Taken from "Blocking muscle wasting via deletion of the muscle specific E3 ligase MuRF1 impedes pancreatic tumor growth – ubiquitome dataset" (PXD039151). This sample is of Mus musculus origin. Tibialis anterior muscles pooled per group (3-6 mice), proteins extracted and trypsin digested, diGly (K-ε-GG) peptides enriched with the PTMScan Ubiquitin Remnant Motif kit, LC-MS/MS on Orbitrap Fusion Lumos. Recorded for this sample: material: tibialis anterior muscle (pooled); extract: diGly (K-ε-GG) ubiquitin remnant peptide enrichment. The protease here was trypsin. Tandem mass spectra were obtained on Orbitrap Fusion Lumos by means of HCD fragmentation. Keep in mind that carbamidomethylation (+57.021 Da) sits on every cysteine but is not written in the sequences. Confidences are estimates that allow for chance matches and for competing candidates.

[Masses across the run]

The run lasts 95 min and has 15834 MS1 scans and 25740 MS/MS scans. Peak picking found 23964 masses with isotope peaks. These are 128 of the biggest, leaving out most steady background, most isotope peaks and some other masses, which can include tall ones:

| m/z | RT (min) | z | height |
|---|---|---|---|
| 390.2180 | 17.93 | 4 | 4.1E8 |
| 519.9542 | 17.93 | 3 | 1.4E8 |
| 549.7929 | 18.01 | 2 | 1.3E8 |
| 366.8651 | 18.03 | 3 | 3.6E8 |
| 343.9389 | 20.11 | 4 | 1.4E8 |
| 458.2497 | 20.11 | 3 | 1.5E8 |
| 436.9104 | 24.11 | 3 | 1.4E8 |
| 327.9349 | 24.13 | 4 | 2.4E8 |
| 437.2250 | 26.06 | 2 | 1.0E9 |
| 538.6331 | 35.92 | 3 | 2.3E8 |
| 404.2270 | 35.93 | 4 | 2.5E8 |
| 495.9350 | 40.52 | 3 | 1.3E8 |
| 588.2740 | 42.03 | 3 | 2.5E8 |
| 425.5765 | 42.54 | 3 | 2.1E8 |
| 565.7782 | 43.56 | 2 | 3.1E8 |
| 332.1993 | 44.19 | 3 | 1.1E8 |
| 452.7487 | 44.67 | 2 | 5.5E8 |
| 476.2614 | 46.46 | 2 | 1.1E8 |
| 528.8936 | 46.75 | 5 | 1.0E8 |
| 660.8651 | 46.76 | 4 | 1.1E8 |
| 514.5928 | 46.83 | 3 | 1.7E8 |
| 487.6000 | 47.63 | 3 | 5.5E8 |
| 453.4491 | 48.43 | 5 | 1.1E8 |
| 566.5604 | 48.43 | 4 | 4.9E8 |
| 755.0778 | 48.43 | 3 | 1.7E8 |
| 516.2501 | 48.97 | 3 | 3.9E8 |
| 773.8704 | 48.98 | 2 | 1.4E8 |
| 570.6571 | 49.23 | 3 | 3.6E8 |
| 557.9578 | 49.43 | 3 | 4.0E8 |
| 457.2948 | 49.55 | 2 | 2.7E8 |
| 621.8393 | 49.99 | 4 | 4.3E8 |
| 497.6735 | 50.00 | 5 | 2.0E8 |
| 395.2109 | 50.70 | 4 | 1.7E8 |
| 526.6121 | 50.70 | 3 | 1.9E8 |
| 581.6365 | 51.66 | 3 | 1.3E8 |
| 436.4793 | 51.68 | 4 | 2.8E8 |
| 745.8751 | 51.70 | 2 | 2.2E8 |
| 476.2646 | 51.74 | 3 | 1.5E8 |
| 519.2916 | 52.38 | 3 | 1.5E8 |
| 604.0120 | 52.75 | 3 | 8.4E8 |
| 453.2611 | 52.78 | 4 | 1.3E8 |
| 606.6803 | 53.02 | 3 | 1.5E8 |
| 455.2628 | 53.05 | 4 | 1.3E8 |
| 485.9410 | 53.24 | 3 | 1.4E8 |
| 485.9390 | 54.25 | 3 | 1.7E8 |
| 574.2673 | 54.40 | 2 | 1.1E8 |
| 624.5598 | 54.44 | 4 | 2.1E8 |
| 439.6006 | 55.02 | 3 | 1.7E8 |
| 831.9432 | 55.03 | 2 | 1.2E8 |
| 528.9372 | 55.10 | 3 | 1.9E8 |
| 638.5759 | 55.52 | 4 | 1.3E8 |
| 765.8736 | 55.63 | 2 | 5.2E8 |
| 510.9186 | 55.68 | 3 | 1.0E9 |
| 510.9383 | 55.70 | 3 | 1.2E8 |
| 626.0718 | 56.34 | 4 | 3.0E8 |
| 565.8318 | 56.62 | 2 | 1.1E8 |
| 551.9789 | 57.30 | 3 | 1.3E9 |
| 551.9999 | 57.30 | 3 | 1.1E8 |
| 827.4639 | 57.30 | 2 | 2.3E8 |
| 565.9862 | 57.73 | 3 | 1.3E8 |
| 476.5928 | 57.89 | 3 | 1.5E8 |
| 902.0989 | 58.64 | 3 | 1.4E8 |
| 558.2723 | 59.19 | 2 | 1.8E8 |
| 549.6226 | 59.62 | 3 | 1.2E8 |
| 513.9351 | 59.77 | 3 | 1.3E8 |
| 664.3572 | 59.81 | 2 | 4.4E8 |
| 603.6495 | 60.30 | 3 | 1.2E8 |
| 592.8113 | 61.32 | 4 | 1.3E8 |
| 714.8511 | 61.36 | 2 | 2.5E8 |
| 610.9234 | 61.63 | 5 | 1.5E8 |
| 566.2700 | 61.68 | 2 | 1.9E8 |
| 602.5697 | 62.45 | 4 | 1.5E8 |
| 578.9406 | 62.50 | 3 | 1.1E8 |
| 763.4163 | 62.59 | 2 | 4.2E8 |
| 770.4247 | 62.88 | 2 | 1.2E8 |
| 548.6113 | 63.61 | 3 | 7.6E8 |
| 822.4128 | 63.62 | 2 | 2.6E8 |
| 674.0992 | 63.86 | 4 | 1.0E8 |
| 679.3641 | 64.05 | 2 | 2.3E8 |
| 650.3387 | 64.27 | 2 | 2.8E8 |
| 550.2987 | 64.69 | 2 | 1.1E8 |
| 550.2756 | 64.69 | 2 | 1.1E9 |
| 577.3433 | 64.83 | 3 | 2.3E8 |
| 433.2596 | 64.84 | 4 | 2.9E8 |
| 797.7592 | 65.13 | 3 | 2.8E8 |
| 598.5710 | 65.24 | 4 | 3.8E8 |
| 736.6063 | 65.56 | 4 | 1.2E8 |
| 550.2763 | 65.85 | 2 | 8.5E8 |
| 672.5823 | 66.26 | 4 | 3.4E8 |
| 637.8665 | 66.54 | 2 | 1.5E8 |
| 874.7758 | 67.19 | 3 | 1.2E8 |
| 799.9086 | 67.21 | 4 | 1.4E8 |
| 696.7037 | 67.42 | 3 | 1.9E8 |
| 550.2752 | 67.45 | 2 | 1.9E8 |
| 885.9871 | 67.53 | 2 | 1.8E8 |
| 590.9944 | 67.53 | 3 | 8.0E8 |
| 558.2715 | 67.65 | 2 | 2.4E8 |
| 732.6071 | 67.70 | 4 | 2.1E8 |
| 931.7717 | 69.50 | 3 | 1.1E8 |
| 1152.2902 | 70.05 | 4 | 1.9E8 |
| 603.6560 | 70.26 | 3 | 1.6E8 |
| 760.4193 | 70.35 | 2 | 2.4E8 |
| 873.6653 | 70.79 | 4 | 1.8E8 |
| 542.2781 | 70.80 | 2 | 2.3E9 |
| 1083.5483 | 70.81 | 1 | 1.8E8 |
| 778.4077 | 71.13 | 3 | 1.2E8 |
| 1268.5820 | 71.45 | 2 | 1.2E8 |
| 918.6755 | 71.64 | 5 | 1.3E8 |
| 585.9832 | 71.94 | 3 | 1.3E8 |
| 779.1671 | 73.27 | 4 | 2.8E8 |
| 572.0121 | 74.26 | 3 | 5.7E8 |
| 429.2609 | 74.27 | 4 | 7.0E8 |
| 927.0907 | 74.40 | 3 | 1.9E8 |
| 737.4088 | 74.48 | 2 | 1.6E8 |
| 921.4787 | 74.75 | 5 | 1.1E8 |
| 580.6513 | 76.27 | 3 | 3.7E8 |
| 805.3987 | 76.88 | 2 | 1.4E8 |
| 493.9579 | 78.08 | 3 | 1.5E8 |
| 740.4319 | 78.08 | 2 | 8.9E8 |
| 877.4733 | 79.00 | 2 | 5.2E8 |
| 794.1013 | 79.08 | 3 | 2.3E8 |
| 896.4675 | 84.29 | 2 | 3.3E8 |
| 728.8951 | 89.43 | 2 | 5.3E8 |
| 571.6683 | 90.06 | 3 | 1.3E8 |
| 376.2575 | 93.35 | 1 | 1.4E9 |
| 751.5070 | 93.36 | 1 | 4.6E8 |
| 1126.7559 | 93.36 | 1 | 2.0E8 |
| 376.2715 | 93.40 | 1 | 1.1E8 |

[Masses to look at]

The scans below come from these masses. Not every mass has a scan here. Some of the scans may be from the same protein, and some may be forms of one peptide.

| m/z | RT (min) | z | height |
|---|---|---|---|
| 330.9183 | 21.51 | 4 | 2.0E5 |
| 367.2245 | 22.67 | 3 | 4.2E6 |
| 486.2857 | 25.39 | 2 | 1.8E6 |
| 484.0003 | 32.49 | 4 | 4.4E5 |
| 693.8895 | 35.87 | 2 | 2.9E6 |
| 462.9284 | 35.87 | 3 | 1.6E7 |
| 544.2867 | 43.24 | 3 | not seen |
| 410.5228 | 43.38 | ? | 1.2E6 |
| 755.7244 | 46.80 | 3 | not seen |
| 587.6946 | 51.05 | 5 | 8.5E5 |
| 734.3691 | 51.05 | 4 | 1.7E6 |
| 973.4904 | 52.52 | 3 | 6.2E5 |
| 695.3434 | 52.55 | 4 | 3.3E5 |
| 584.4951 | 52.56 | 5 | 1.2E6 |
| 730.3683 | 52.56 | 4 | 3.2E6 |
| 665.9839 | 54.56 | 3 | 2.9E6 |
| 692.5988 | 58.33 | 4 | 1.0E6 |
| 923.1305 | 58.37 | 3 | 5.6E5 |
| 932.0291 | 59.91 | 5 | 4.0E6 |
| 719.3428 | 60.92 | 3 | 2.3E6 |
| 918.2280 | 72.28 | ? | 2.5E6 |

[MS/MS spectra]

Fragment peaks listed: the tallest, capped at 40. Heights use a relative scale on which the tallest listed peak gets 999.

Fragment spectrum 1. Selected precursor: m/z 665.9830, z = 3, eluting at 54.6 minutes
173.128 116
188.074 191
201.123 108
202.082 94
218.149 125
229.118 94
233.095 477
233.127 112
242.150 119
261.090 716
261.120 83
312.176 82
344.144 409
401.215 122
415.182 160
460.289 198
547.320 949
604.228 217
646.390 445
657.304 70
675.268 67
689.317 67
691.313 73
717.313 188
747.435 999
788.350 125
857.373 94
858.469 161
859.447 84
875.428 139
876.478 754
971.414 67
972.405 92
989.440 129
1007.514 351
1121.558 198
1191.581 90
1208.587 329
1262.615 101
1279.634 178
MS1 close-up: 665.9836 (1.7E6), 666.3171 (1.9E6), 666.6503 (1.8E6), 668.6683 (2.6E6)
Best hit: MEIDDLASNMETVSK[GG]AK - secure
Source protein: Myosin-4 (Myh4, Q5SX39)
Labelled peaks: y2 218.149, y3 460.289, y4 547.320, y5 646.390, y6 747.435, y7 876.478, y8 1007.514, y9 1121.558, y10 1208.587, y11 1279.634, b2 261.090, b5 604.228, b6 717.313, b7 788.350, b9 989.440, y2-NH3 201.123, y7-H2O 858.469, y7-NH3 859.447, y10-NH3 1191.581, y11-NH3 1262.615, b8-H2O 857.373, b9-H2O 971.414, b9-NH3 972.405, a2 233.095, a6 689.317, internal-SN 202.082, internal-ID 229.118, internal-IDD 344.144, internal-SK[GG]A 401.215, internal-DDLA 415.182

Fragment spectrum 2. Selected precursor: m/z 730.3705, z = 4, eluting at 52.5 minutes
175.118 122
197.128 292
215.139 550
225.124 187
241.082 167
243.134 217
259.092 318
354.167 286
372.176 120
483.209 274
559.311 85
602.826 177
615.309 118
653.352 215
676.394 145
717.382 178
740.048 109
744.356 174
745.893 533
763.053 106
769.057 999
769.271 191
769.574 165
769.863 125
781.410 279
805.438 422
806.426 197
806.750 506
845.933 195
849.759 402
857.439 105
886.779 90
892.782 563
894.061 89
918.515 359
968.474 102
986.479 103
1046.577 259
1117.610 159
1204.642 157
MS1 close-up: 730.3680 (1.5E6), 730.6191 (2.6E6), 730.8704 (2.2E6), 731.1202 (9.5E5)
Best hit: ELEEISERLEEAGGATSAQIEMNKKR - secure
Source protein: Myosin-4 (Myh4, Q5SX39) (or a close relative)
Labelled peaks: y1 175.118, y5 676.394, y6 805.438, y7 918.515, y8 1046.577, y9 1117.610, y9^2+ 559.311, y10 1204.642, y10^2+ 602.826, y11^2+ 653.352, y13^2+ 717.382, y14^2+ 745.893, y15^2+ 781.410, y16^2+ 845.933, y20^3+ 740.048, y21^3+ 769.057, y22^3+ 806.750, y23^3+ 849.759, y24^3+ 892.782, b2 243.134, b3 372.176, b8 986.479, b2-H2O 225.124, b3-H2O 354.167, b4-H2O 483.209, b8-H2O 968.474, a2 215.139, internal-EE-H2O 241.082, internal-EE 259.092

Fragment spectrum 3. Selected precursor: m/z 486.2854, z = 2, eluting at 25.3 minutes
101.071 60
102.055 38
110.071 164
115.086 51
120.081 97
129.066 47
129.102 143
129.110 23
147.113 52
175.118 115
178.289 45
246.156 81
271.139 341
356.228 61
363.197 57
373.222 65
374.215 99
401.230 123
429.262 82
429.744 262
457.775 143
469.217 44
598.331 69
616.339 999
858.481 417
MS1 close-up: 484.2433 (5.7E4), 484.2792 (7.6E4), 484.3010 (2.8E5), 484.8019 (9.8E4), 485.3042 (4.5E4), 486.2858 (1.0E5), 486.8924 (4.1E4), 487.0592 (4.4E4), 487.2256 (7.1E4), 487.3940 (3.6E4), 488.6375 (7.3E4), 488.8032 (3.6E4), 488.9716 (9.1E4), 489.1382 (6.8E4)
Best hit: IK[GG]ELQAR - uncertain; alternatively LK[GG]ELQAR - uncertain
Source protein: Myosin-4 (Myh4, Q5SX39) (or a close relative)
Labelled peaks (best match): y1 175.118, y2 246.156, y3 374.215, y5 616.339, y6 858.481, y6^2+ 429.744, b2 356.228, y5-H2O 598.331, immonium Q 101.071, immonium E 102.055

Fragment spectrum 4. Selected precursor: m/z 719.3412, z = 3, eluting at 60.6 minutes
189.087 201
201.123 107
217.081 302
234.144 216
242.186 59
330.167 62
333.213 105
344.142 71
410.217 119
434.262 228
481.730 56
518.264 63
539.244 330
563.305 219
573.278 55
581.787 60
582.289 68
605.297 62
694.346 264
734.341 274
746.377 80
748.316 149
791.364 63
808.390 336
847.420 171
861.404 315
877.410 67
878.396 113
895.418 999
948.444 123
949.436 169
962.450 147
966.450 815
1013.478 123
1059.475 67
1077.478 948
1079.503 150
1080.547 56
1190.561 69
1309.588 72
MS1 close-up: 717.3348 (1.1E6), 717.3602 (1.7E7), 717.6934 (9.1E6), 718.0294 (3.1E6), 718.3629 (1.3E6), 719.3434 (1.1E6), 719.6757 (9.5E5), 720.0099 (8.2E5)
Best hit: SELKM[Oxidation]EIDDLASNMETVSK - secure
Source protein: Myosin-4 (Myh4, Q5SX39)
Labelled peaks: y2 234.144, y3 333.213, y4 434.262, y5 563.305, y6 694.346, y7 808.390, y8 895.418, y9 966.450, y12 1309.588, b2 217.081, b3 330.167, b5 605.297, b6 734.341, b7 847.420, b8 962.450, b8^2+ 481.730, b9 1077.478, b9^2+ 539.244, b10 1190.561, y7-NH3 791.364, y8-H2O 877.410, y8-NH3 878.396, y9-H2O 948.444, y9-NH3 949.436, b9-CH4SO 1013.478, b9-H2O 1059.475, a2 189.087, internal-TV 201.123, internal-LK 242.186, internal-ELKM[Oxidation] 518.264

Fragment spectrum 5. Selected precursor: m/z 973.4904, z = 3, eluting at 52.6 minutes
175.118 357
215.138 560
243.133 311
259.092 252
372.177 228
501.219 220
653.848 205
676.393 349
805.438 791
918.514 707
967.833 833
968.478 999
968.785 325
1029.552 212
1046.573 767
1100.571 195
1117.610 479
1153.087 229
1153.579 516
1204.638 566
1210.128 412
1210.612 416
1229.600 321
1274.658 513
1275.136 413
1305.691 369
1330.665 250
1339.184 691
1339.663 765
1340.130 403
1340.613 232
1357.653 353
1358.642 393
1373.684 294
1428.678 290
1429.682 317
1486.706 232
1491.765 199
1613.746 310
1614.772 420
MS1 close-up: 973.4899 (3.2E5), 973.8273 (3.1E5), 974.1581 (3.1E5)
The same neutral mass as scan 2, in a different charge state and at about the same time. Shared peaks include that scan's b3, y1, y5, y6, y7, y8, y9 and y10.
Best hit: ELEEISERLEEAGGATSAQIEMNKKR - secure
Source protein: Myosin-4 (Myh4, Q5SX39) (or a close relative)
Labelled peaks: y1 175.118, y5 676.393, y6 805.438, y7 918.514, y8 1046.573, y9 1117.610, y10 1204.638, y11 1305.691, y21^2+ 1153.087, b2 243.133, b3 372.177, b4 501.219, b11 1357.653, b12 1428.678, b15 1613.746, y8-NH3 1029.552, y9-NH3 1100.571, b8-H2O 968.478, b10-H2O 1210.612, b11-NH3 1340.613, a2 215.138, internal-EE 259.092, y21^2+ isotope 1153.579, b12 isotope 1429.682

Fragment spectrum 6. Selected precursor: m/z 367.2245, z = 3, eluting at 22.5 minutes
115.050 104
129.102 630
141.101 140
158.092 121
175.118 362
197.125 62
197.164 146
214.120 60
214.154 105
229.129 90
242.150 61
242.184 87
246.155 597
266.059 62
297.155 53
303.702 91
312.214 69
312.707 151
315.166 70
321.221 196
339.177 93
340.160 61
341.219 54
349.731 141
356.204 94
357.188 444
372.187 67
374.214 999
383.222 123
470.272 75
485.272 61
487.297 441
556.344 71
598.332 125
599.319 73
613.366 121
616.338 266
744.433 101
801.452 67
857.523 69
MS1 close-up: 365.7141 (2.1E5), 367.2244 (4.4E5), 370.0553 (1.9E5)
Best hit: KIK[GG]ELQAR - uncertain; alternatively KLK[GG]ELQAR - uncertain; alternatively K[GG]IKELQAR - outside chance
Source protein: Myosin-4 (Myh4, Q5SX39) (or a close relative)
Labelled peaks (best match): y1 175.118, y2 246.155, y3 374.214, y4 487.297, y5 616.338, b2 242.184, b4 613.366, y1-NH3 158.092, y2-NH3 229.129, y3-H2O 356.204, y3-NH3 357.188, y4-NH3 470.272, y5-H2O 598.332, y5-NH3 599.319, internal-LQ-CO 214.154, internal-LQ 242.150, internal-K[GG]E 372.187, internal-IK[GG]E 485.272

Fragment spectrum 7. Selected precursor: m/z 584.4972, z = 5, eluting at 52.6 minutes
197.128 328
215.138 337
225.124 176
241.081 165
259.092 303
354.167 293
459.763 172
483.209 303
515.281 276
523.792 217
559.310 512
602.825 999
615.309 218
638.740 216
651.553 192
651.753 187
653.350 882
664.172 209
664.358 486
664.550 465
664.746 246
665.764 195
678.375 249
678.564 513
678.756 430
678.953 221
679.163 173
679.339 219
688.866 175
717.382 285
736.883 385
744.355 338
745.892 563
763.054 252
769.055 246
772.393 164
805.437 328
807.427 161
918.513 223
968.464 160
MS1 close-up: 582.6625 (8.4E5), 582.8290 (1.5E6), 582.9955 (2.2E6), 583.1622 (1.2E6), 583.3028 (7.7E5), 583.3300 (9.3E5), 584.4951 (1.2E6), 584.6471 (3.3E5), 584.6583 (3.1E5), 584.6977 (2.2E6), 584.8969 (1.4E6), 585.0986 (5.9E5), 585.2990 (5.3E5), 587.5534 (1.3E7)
The same neutral mass as scan 2, in a different charge state and at about the same time. Recurring here: that scan's y6, y7, y9^2+, y10^2+, y11^2+, y13^2+, y14^2+ and y21^3+.
Best hit: ELEEISERLEEAGGATSAQIEMNKKR - probable
Source protein: Myosin-4 (Myh4, Q5SX39) (or a close relative)
Labelled peaks: y6 805.437, y7 918.513, y7^2+ 459.763, y8^2+ 523.792, y9^2+ 559.310, y10^2+ 602.825, y11^2+ 653.350, y12^2+ 688.866, y13^2+ 717.382, y14^2+ 745.892, y21^3+ 769.055, y8-NH3^2+ 515.281, y14-H2O^2+ 736.883, y15-H2O^2+ 772.393, b2-H2O 225.124, b3-H2O 354.167, b4-H2O 483.209, b8-H2O 968.464, a2 215.138, internal-EE-H2O 241.081, internal-EE 259.092

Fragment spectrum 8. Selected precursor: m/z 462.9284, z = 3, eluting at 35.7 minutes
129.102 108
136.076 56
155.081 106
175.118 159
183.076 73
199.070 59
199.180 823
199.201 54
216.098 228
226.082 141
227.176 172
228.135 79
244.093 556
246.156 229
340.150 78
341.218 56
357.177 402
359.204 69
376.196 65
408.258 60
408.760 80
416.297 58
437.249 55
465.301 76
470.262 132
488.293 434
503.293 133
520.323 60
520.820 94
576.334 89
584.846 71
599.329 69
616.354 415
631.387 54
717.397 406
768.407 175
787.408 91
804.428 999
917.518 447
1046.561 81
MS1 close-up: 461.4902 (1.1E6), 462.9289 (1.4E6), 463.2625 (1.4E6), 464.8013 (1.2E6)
Best hit: LINELSTQK[GG]AR - secure
Source protein: Myosin-4 (Myh4, Q5SX39)
Labelled peaks: y1 175.118, y2 246.156, y3 488.293, y4 616.354, y5 717.397, y5^2+ 359.204, y6 804.428, y7 917.518, y8 1046.561, b2 227.176, b3 341.218, b4 470.262, y4-NH3 599.329, y6-NH3 787.408, a2 199.180, internal-NE-CO 216.098, internal-NE-H2O 226.082, internal-IN 228.135, internal-NE 244.093, internal-INE 357.177

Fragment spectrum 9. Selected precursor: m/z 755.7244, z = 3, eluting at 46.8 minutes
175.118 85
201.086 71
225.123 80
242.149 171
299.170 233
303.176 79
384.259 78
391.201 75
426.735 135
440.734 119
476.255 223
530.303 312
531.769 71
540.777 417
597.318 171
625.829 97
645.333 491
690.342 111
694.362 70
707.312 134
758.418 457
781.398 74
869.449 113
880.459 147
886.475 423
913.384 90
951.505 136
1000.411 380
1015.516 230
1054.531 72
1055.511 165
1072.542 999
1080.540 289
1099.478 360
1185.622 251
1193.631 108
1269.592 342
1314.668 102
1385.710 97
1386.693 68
Best hit: KK[GG]HADSVAELGEQIDNLQR - favoured; alternatively K[GG]KHADSVAELGEQIDNLQR - outside chance
Source protein: Myosin-4 (Myh4, Q5SX39) (or a close relative)
Labelled peaks (best match): y1 175.118, y2 303.176, y4 530.303, y5 645.333, y6 758.418, y7 886.475, y8 1015.516, y9 1072.542, y10 1185.622, y11 1314.668, y12 1385.710, b5 694.362, b6 781.398, b6^2+ 391.201, b7 880.459, b7^2+ 440.734, b8 951.505, b8^2+ 476.255, b9 1080.540, b9^2+ 540.777, b10 1193.631, b10^2+ 597.318, b11^2+ 625.829, b12^2+ 690.342, y7-NH3 869.449, y9-H2O 1054.531, y9-NH3 1055.511, b9-H2O^2+ 531.769, internal-AE 201.086, internal-QI 242.149

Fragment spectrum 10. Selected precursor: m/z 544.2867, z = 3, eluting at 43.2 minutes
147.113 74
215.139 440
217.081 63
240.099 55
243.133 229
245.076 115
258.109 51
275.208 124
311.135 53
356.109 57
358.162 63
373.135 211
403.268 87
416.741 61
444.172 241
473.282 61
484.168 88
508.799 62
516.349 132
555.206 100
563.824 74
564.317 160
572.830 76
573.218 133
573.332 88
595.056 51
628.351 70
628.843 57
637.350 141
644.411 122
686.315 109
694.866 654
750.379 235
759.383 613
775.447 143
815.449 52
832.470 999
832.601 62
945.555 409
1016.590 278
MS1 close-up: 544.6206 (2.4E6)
Best hit: IEDEQALGMQLQKK - secure
Source protein: Myosin-4 (Myh4, Q5SX39) (or a close relative)
Labelled peaks: y1 147.113, y2 275.208, y3 403.268, y4 516.349, y5 644.411, y6 775.447, y7 832.470, y7^2+ 416.741, y8 945.555, y8^2+ 473.282, y9 1016.590, y9^2+ 508.799, y10^2+ 572.830, y11^2+ 637.350, y12^2+ 694.866, y13^2+ 759.383, b2 243.133, b3 358.162, y7-NH3 815.449, y10-NH3^2+ 564.317, y11-H2O^2+ 628.351, y11-NH3^2+ 628.843, y13-H2O^2+ 750.379, a2 215.139, internal-ED-CO 217.081, internal-EQ-H2O 240.099, internal-ED 245.076, internal-EQ 258.109, internal-DEQ 373.135, internal-DEQA 444.172, y10^2+ isotope 573.332

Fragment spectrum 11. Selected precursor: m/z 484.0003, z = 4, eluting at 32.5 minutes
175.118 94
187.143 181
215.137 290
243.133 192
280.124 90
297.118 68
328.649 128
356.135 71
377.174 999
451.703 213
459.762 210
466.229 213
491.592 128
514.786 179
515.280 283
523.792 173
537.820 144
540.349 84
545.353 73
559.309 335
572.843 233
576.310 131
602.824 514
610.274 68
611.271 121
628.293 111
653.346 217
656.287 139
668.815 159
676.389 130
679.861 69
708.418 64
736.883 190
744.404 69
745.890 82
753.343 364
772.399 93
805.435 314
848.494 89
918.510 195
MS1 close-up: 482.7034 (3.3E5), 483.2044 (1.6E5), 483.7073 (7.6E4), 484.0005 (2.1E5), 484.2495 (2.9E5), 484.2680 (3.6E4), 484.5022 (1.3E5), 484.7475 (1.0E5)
Compared with scan 5, the neutral mass is about 985.48 Da lighter. Recurring here: that scan's y1, y5, y6 and y7.
Best hit: LEEAGGATSAQIEMNKKR - secure
Source protein: Myosin-4 (Myh4, Q5SX39) (or a close relative)
Labelled peaks: y1 175.118, y4 545.353, y5 676.389, y6 805.435, y7 918.510, y7^2+ 459.762, y8^2+ 523.792, y9^2+ 559.309, y10^2+ 602.824, y11^2+ 653.346, y14^2+ 745.890, b2 243.133, b7 628.293, y8-H2O^2+ 514.786, y8-NH3^2+ 515.280, y12-H2O^2+ 679.861, y14-H2O^2+ 736.883, y15-H2O^2+ 772.399, b7-H2O 610.274, a2 215.137

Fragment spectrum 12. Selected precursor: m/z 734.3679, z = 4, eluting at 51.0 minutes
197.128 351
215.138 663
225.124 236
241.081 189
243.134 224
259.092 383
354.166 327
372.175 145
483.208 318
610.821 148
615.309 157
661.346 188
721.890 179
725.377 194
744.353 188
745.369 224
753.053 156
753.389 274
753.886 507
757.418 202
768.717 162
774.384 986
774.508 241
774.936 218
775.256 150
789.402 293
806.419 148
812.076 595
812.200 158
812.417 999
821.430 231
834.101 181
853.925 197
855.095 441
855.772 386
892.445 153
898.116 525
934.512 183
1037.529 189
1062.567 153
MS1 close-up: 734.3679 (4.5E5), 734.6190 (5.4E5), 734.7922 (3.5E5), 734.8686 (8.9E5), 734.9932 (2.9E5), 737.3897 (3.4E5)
Compared with scan 2, this peptide measures about 15.99 Da heavier. Shared peaks include scan 2's b2 and b3. Shifted by that mass, divided by the ion's charge: scan 2's y6 to 821.430, y7 to 934.512, y8 to 1062.567, y10^2+ to 610.821, y11^2+ to 661.346.
Best hit: ELEEISERLEEAGGATSAQIEM[Oxidation]NKKR - secure
Source protein: Myosin-4 (Myh4, Q5SX39) (or a close relative)
Labelled peaks: y6 821.430, y7 934.512, y8 1062.567, y10^2+ 610.821, y11^2+ 661.346, y13^2+ 725.377, y14^2+ 753.886, y15^2+ 789.402, y16^2+ 853.925, y20^3+ 745.369, y21^3+ 774.384, y22^3+ 812.076, y23^3+ 855.095, y24^3+ 898.116, b2 243.134, b3 372.175, y14-CH4SO^2+ 721.890, b2-H2O 225.124, b3-H2O 354.166, b4-H2O 483.208, a2 215.138, internal-EE-H2O 241.081, internal-EE 259.092, y22^3+ isotope 812.417

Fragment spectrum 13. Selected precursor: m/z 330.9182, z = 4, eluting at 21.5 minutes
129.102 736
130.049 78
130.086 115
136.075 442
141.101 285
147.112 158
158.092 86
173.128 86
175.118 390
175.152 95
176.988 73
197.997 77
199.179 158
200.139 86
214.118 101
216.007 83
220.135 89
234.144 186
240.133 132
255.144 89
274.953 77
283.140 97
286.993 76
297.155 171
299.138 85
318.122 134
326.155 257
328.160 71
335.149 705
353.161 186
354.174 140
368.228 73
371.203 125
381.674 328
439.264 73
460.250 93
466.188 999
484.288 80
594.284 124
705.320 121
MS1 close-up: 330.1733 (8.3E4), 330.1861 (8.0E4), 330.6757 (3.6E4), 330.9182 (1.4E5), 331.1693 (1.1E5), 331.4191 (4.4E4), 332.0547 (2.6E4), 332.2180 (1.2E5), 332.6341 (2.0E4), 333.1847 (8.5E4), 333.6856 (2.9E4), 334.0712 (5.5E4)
Best hit: AKGNLEK[GG]MCR - probable; alternatively AK[GG]GNLEKMCR - outside chance
Source protein: Myosin-4 (Myh4, Q5SX39) (or a close relative)
Labelled peaks (best match): y1 175.118, y2 335.149, y3 466.188, b2 200.139, b4 371.203, b5 484.288, y1-NH3 158.092, y2-NH3 318.122, b3-NH3 240.133, b4-NH3 354.174

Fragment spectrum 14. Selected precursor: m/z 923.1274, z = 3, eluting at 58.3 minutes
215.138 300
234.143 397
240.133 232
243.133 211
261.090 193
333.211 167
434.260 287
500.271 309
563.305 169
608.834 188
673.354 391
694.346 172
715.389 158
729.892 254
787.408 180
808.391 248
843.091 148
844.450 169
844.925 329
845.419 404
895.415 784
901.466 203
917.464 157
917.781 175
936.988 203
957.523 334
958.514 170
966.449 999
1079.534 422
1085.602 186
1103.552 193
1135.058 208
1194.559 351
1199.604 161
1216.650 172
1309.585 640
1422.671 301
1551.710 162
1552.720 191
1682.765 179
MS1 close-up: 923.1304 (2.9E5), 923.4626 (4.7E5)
Compared with scan 4, this peptide measures about 611.36 Da heavier. Shared peaks include that scan's y3, y4, y5, y6, y7, y8, y9 and y12. Moved by the same mass, divided by the ion's charge: that scan's b5 to 1216.650 (b10 here), b8^2+ to 787.408 (b13^2+ here), b9^2+ to 844.925 (b14^2+ here).
Best hit: LEKEKSELKMEIDDLASNMETVSK - secure
Source protein: Myosin-4 (Myh4, Q5SX39)
Labelled peaks: y2 234.143, y3 333.211, y4 434.260, y5 563.305, y6 694.346, y7 808.391, y8 895.415, y9 966.449, y10 1079.534, y11 1194.559, y12 1309.585, y13 1422.671, y14 1551.710, y15 1682.765, b2 243.133, b4 500.271, b6 715.389, b7 844.450, b8 957.523, b9 1085.602, b10 1216.650, b10^2+ 608.834, b11^2+ 673.354, b12^2+ 729.892, b13^2+ 787.408, b14^2+ 844.925, b15^2+ 901.466, b16^2+ 936.988, a2 215.138, precursor-NH3^3+ 917.464, internal-ME 261.090, y14 isotope 1552.720

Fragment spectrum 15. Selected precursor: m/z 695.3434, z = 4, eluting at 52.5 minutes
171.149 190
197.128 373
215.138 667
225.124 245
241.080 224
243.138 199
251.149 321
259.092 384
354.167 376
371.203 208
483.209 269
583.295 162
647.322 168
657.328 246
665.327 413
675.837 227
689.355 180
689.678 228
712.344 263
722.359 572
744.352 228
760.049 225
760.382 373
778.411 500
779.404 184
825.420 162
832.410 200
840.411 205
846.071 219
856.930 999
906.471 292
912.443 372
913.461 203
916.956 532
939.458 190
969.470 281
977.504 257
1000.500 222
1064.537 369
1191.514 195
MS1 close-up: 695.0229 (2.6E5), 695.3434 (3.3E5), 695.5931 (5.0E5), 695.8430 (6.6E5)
Relative to scan 12, the neutral mass is about 156.10 Da lighter. Recurring here: scan 12's b2. Moved by the same mass, divided by the ion's charge: that scan's y6 to 665.327 (y5 here), y7 to 778.411 (y6 here), y8 to 906.471 (y7 here), y11^2+ to 583.295 (y10^2+ here), y13^2+ to 647.322 (y12^2+ here).
Best hit: ELEEISERLEEAGGATSAQIEM[Oxidation]NKK - secure
Source protein: Myosin-4 (Myh4, Q5SX39) (or a close relative)
Labelled peaks: y5 665.327, y6 778.411, y7 906.471, y8 977.504, y9 1064.537, y10^2+ 583.295, y12^2+ 647.322, y13^2+ 675.837, y20^3+ 722.359, y21^3+ 760.049, y23^3+ 846.071, b2 243.138, b2-H2O 225.124, b3-H2O 354.167, b4-H2O 483.209, a2 215.138, internal-EE-H2O 241.080, internal-EE 259.092, y21^3+ isotope 760.382

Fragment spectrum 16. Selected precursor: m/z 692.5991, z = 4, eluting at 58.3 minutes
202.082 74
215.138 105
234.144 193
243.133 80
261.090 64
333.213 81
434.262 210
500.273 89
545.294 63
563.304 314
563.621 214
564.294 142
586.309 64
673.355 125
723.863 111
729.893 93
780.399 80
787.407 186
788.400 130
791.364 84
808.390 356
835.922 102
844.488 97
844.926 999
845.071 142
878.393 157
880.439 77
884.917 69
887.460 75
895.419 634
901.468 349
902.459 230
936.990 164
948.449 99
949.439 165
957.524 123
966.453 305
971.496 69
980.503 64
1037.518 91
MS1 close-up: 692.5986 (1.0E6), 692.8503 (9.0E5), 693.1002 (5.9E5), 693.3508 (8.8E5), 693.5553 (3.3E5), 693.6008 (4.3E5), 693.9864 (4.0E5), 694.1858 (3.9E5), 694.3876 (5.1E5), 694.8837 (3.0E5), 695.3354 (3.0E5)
Same neutral mass as scan 14, at another charge and at about the same time. Shared peaks include that scan's b16^2+, y2, y3, y4, y5, y7, y8 and y9.
Best hit: LEKEKSELKMEIDDLASNMETVSK - secure
Source protein: Myosin-4 (Myh4, Q5SX39)
Labelled peaks: y2 234.144, y3 333.213, y4 434.262, y5 563.304, y7 808.390, y8 895.419, y9 966.453, b2 243.133, b4 500.273, b8 957.524, b11^2+ 673.355, b12^2+ 729.893, b13^2+ 787.407, b14^2+ 844.926, b14^3+ 563.621, b15^2+ 901.468, b16^2+ 936.990, b17^2+ 980.503, b18^2+ 1037.518, y5-H2O 545.294, y7-NH3 791.364, y8-NH3 878.393, y9-H2O 948.449, y9-NH3 949.439, b14-H2O^2+ 835.922, b17-H2O^2+ 971.496, a2 215.138, internal-SN 202.082, internal-ME 261.090

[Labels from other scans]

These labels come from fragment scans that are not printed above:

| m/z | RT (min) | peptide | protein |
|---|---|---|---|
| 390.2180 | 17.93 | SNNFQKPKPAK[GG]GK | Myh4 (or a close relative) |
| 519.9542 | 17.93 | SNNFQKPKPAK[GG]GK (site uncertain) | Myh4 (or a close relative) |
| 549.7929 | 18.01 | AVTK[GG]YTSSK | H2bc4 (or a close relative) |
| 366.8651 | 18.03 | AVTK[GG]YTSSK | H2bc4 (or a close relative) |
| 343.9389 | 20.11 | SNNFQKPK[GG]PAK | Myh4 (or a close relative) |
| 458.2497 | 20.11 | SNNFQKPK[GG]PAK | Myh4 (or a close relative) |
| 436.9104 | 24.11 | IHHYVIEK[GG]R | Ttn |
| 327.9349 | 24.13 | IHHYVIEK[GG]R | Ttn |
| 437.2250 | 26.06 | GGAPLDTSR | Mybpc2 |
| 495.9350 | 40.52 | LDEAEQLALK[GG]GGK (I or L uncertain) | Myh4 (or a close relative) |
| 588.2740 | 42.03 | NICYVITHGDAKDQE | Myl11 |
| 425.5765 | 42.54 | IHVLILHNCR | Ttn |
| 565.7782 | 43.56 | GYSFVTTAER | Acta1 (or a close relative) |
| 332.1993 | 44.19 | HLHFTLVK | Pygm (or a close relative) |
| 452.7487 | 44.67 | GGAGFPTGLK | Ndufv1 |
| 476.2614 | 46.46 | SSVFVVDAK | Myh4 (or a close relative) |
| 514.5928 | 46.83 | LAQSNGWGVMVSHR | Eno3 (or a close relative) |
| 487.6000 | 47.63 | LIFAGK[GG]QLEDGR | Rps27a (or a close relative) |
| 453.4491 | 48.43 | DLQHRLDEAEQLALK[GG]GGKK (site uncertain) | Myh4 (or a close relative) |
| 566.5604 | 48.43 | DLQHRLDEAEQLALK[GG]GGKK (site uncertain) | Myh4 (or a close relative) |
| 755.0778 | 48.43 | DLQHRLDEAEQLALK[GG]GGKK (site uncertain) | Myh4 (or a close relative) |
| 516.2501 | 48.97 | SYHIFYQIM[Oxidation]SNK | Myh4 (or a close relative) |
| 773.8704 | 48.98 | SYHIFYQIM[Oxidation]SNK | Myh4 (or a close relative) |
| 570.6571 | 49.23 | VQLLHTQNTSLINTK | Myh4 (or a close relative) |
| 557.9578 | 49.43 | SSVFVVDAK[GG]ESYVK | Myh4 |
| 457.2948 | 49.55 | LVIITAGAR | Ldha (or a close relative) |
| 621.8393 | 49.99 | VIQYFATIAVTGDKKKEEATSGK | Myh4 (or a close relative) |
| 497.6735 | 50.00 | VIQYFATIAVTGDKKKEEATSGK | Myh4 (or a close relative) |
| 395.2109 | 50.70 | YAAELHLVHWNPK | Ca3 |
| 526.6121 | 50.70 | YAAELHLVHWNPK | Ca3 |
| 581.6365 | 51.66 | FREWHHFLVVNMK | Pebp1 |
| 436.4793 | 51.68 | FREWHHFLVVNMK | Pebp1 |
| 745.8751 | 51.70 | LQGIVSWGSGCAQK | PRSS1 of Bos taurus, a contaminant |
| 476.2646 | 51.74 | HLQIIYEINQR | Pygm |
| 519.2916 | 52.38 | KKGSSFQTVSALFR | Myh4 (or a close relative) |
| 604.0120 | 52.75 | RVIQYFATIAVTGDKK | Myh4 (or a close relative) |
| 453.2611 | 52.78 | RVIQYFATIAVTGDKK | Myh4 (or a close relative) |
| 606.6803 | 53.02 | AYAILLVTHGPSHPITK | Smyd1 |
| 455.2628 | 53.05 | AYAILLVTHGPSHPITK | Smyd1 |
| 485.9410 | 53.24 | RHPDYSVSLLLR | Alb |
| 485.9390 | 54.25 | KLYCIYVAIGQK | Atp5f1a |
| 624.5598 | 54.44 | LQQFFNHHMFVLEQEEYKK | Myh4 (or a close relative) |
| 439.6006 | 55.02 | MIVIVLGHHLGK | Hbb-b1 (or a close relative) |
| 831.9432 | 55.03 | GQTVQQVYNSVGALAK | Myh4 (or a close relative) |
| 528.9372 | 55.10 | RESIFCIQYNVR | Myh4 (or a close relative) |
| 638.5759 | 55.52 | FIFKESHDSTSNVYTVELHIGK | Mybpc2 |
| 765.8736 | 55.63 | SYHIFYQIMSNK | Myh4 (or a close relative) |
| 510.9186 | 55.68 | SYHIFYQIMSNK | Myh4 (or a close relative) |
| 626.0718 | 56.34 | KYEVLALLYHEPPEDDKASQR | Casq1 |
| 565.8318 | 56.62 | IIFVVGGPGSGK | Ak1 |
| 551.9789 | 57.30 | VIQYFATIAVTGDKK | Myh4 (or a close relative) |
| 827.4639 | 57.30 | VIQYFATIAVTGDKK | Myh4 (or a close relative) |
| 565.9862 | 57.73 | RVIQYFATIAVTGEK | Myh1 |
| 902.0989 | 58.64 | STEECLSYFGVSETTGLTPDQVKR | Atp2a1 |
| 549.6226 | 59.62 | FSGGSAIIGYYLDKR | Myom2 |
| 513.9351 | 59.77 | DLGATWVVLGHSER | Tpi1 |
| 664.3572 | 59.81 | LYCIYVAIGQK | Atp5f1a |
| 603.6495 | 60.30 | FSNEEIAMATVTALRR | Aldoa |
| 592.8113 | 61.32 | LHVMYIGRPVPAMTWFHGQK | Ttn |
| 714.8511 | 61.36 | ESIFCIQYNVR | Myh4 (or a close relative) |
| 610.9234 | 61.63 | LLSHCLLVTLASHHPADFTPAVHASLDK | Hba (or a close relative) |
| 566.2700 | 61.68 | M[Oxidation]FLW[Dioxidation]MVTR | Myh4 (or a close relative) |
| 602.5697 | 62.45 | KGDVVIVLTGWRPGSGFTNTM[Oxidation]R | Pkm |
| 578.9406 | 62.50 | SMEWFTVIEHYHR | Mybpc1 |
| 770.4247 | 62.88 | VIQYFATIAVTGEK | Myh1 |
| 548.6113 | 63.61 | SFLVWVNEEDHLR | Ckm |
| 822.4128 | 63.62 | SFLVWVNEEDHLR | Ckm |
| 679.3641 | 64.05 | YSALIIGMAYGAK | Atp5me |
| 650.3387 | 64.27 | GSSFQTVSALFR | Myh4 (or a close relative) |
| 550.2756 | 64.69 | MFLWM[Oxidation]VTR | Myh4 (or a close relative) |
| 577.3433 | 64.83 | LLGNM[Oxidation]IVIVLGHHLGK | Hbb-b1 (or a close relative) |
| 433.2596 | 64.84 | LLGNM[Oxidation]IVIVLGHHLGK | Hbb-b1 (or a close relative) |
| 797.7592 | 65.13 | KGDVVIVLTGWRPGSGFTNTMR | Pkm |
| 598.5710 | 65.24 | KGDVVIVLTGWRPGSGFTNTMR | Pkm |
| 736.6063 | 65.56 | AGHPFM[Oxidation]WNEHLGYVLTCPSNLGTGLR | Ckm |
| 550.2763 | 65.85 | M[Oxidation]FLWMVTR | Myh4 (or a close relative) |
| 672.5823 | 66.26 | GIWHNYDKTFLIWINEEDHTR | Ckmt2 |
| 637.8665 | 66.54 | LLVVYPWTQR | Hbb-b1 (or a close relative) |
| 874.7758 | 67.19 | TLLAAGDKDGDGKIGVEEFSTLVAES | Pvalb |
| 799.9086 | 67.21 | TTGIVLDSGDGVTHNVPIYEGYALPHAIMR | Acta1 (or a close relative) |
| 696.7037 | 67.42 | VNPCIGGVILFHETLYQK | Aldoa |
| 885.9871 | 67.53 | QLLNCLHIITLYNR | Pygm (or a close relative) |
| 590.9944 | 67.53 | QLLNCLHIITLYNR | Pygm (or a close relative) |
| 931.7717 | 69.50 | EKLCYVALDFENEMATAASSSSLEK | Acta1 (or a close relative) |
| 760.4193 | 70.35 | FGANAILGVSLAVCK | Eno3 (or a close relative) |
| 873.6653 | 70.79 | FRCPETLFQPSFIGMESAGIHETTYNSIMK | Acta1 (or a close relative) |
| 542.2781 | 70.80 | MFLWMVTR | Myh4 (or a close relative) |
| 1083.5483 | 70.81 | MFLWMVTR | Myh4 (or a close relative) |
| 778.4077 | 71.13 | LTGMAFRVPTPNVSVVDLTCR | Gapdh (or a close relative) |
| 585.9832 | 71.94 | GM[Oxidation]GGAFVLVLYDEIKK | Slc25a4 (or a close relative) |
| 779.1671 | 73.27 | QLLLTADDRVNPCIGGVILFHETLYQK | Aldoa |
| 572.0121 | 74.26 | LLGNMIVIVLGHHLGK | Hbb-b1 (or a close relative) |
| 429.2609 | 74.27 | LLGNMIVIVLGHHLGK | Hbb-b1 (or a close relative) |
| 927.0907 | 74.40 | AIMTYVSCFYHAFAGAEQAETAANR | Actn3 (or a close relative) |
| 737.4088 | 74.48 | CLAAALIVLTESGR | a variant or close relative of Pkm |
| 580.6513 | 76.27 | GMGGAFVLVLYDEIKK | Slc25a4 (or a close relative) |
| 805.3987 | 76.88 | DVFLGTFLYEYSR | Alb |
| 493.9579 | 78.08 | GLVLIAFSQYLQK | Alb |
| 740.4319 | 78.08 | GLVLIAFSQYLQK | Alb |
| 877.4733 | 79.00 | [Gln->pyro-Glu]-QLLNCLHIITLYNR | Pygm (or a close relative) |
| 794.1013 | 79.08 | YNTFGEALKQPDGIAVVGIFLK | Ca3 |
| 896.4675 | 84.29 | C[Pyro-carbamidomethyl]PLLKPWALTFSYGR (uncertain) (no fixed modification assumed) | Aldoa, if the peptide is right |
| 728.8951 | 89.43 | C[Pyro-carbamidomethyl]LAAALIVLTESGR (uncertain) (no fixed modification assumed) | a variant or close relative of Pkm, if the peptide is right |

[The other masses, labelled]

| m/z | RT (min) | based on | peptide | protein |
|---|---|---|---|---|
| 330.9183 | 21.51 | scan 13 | AKGNLEK[GG]MCR (site uncertain) | Myh4 (or a close relative) |
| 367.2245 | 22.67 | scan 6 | KIK[GG]ELQAR (site uncertain) | Myh4 (or a close relative) |
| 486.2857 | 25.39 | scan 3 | IK[GG]ELQAR (I or L uncertain) | Myh4 (or a close relative) |
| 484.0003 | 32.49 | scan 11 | LEEAGGATSAQIEMNKKR | Myh4 (or a close relative) |
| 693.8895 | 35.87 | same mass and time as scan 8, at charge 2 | LINELSTQK[GG]AR | Myh4 |
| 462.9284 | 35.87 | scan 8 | LINELSTQK[GG]AR | Myh4 |
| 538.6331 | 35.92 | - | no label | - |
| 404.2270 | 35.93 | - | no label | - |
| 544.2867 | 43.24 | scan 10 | IEDEQALGMQLQKK | Myh4 (or a close relative) |
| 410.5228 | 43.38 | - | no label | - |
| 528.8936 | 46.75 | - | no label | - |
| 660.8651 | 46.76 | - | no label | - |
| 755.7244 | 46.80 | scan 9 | KK[GG]HADSVAELGEQIDNLQR (site uncertain) | Myh4 (or a close relative) |
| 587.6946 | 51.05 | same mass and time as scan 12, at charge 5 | ELEEISERLEEAGGATSAQIEM[Oxidation]NKKR | Myh4 (or a close relative) |
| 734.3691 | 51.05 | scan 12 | ELEEISERLEEAGGATSAQIEM[Oxidation]NKKR | Myh4 (or a close relative) |
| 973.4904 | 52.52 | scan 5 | ELEEISERLEEAGGATSAQIEMNKKR | Myh4 (or a close relative) |
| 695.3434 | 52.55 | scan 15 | ELEEISERLEEAGGATSAQIEM[Oxidation]NKK | Myh4 (or a close relative) |
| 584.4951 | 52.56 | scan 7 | ELEEISERLEEAGGATSAQIEMNKKR | Myh4 (or a close relative) |
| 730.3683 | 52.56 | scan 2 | ELEEISERLEEAGGATSAQIEMNKKR | Myh4 (or a close relative) |
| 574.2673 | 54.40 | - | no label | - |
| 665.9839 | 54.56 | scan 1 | MEIDDLASNMETVSK[GG]AK | Myh4 |
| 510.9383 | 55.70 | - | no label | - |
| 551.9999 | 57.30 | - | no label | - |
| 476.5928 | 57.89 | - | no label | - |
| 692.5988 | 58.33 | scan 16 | LEKEKSELKMEIDDLASNMETVSK | Myh4 |
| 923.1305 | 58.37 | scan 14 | LEKEKSELKMEIDDLASNMETVSK | Myh4 |
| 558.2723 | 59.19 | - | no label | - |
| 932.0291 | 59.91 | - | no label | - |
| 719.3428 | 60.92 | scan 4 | SELKM[Oxidation]EIDDLASNMETVSK | Myh4 |
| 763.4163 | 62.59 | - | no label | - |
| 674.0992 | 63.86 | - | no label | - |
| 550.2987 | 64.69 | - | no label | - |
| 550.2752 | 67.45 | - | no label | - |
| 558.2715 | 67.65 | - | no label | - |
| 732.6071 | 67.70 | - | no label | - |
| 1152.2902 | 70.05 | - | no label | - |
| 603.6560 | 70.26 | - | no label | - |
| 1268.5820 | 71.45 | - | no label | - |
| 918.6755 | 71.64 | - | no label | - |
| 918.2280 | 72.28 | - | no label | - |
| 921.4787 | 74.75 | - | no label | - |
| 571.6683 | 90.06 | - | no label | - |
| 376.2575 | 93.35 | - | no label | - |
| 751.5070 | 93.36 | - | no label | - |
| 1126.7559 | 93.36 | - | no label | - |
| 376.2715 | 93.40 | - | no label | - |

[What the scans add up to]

- Scans 1, 2, 3, 4, 5, 6, 7, 8, 9, 10, 11, 12, 13, 14, 15 and 16: 12 peptides of Myosin-4 (Myh4, Q5SX39). These scans cover residues 1098-1118, 1146-1171, 1198-1216, 1221-1254 and 1273-1283 of its 1939 residues. 8 of the peptides could also come from a close relative.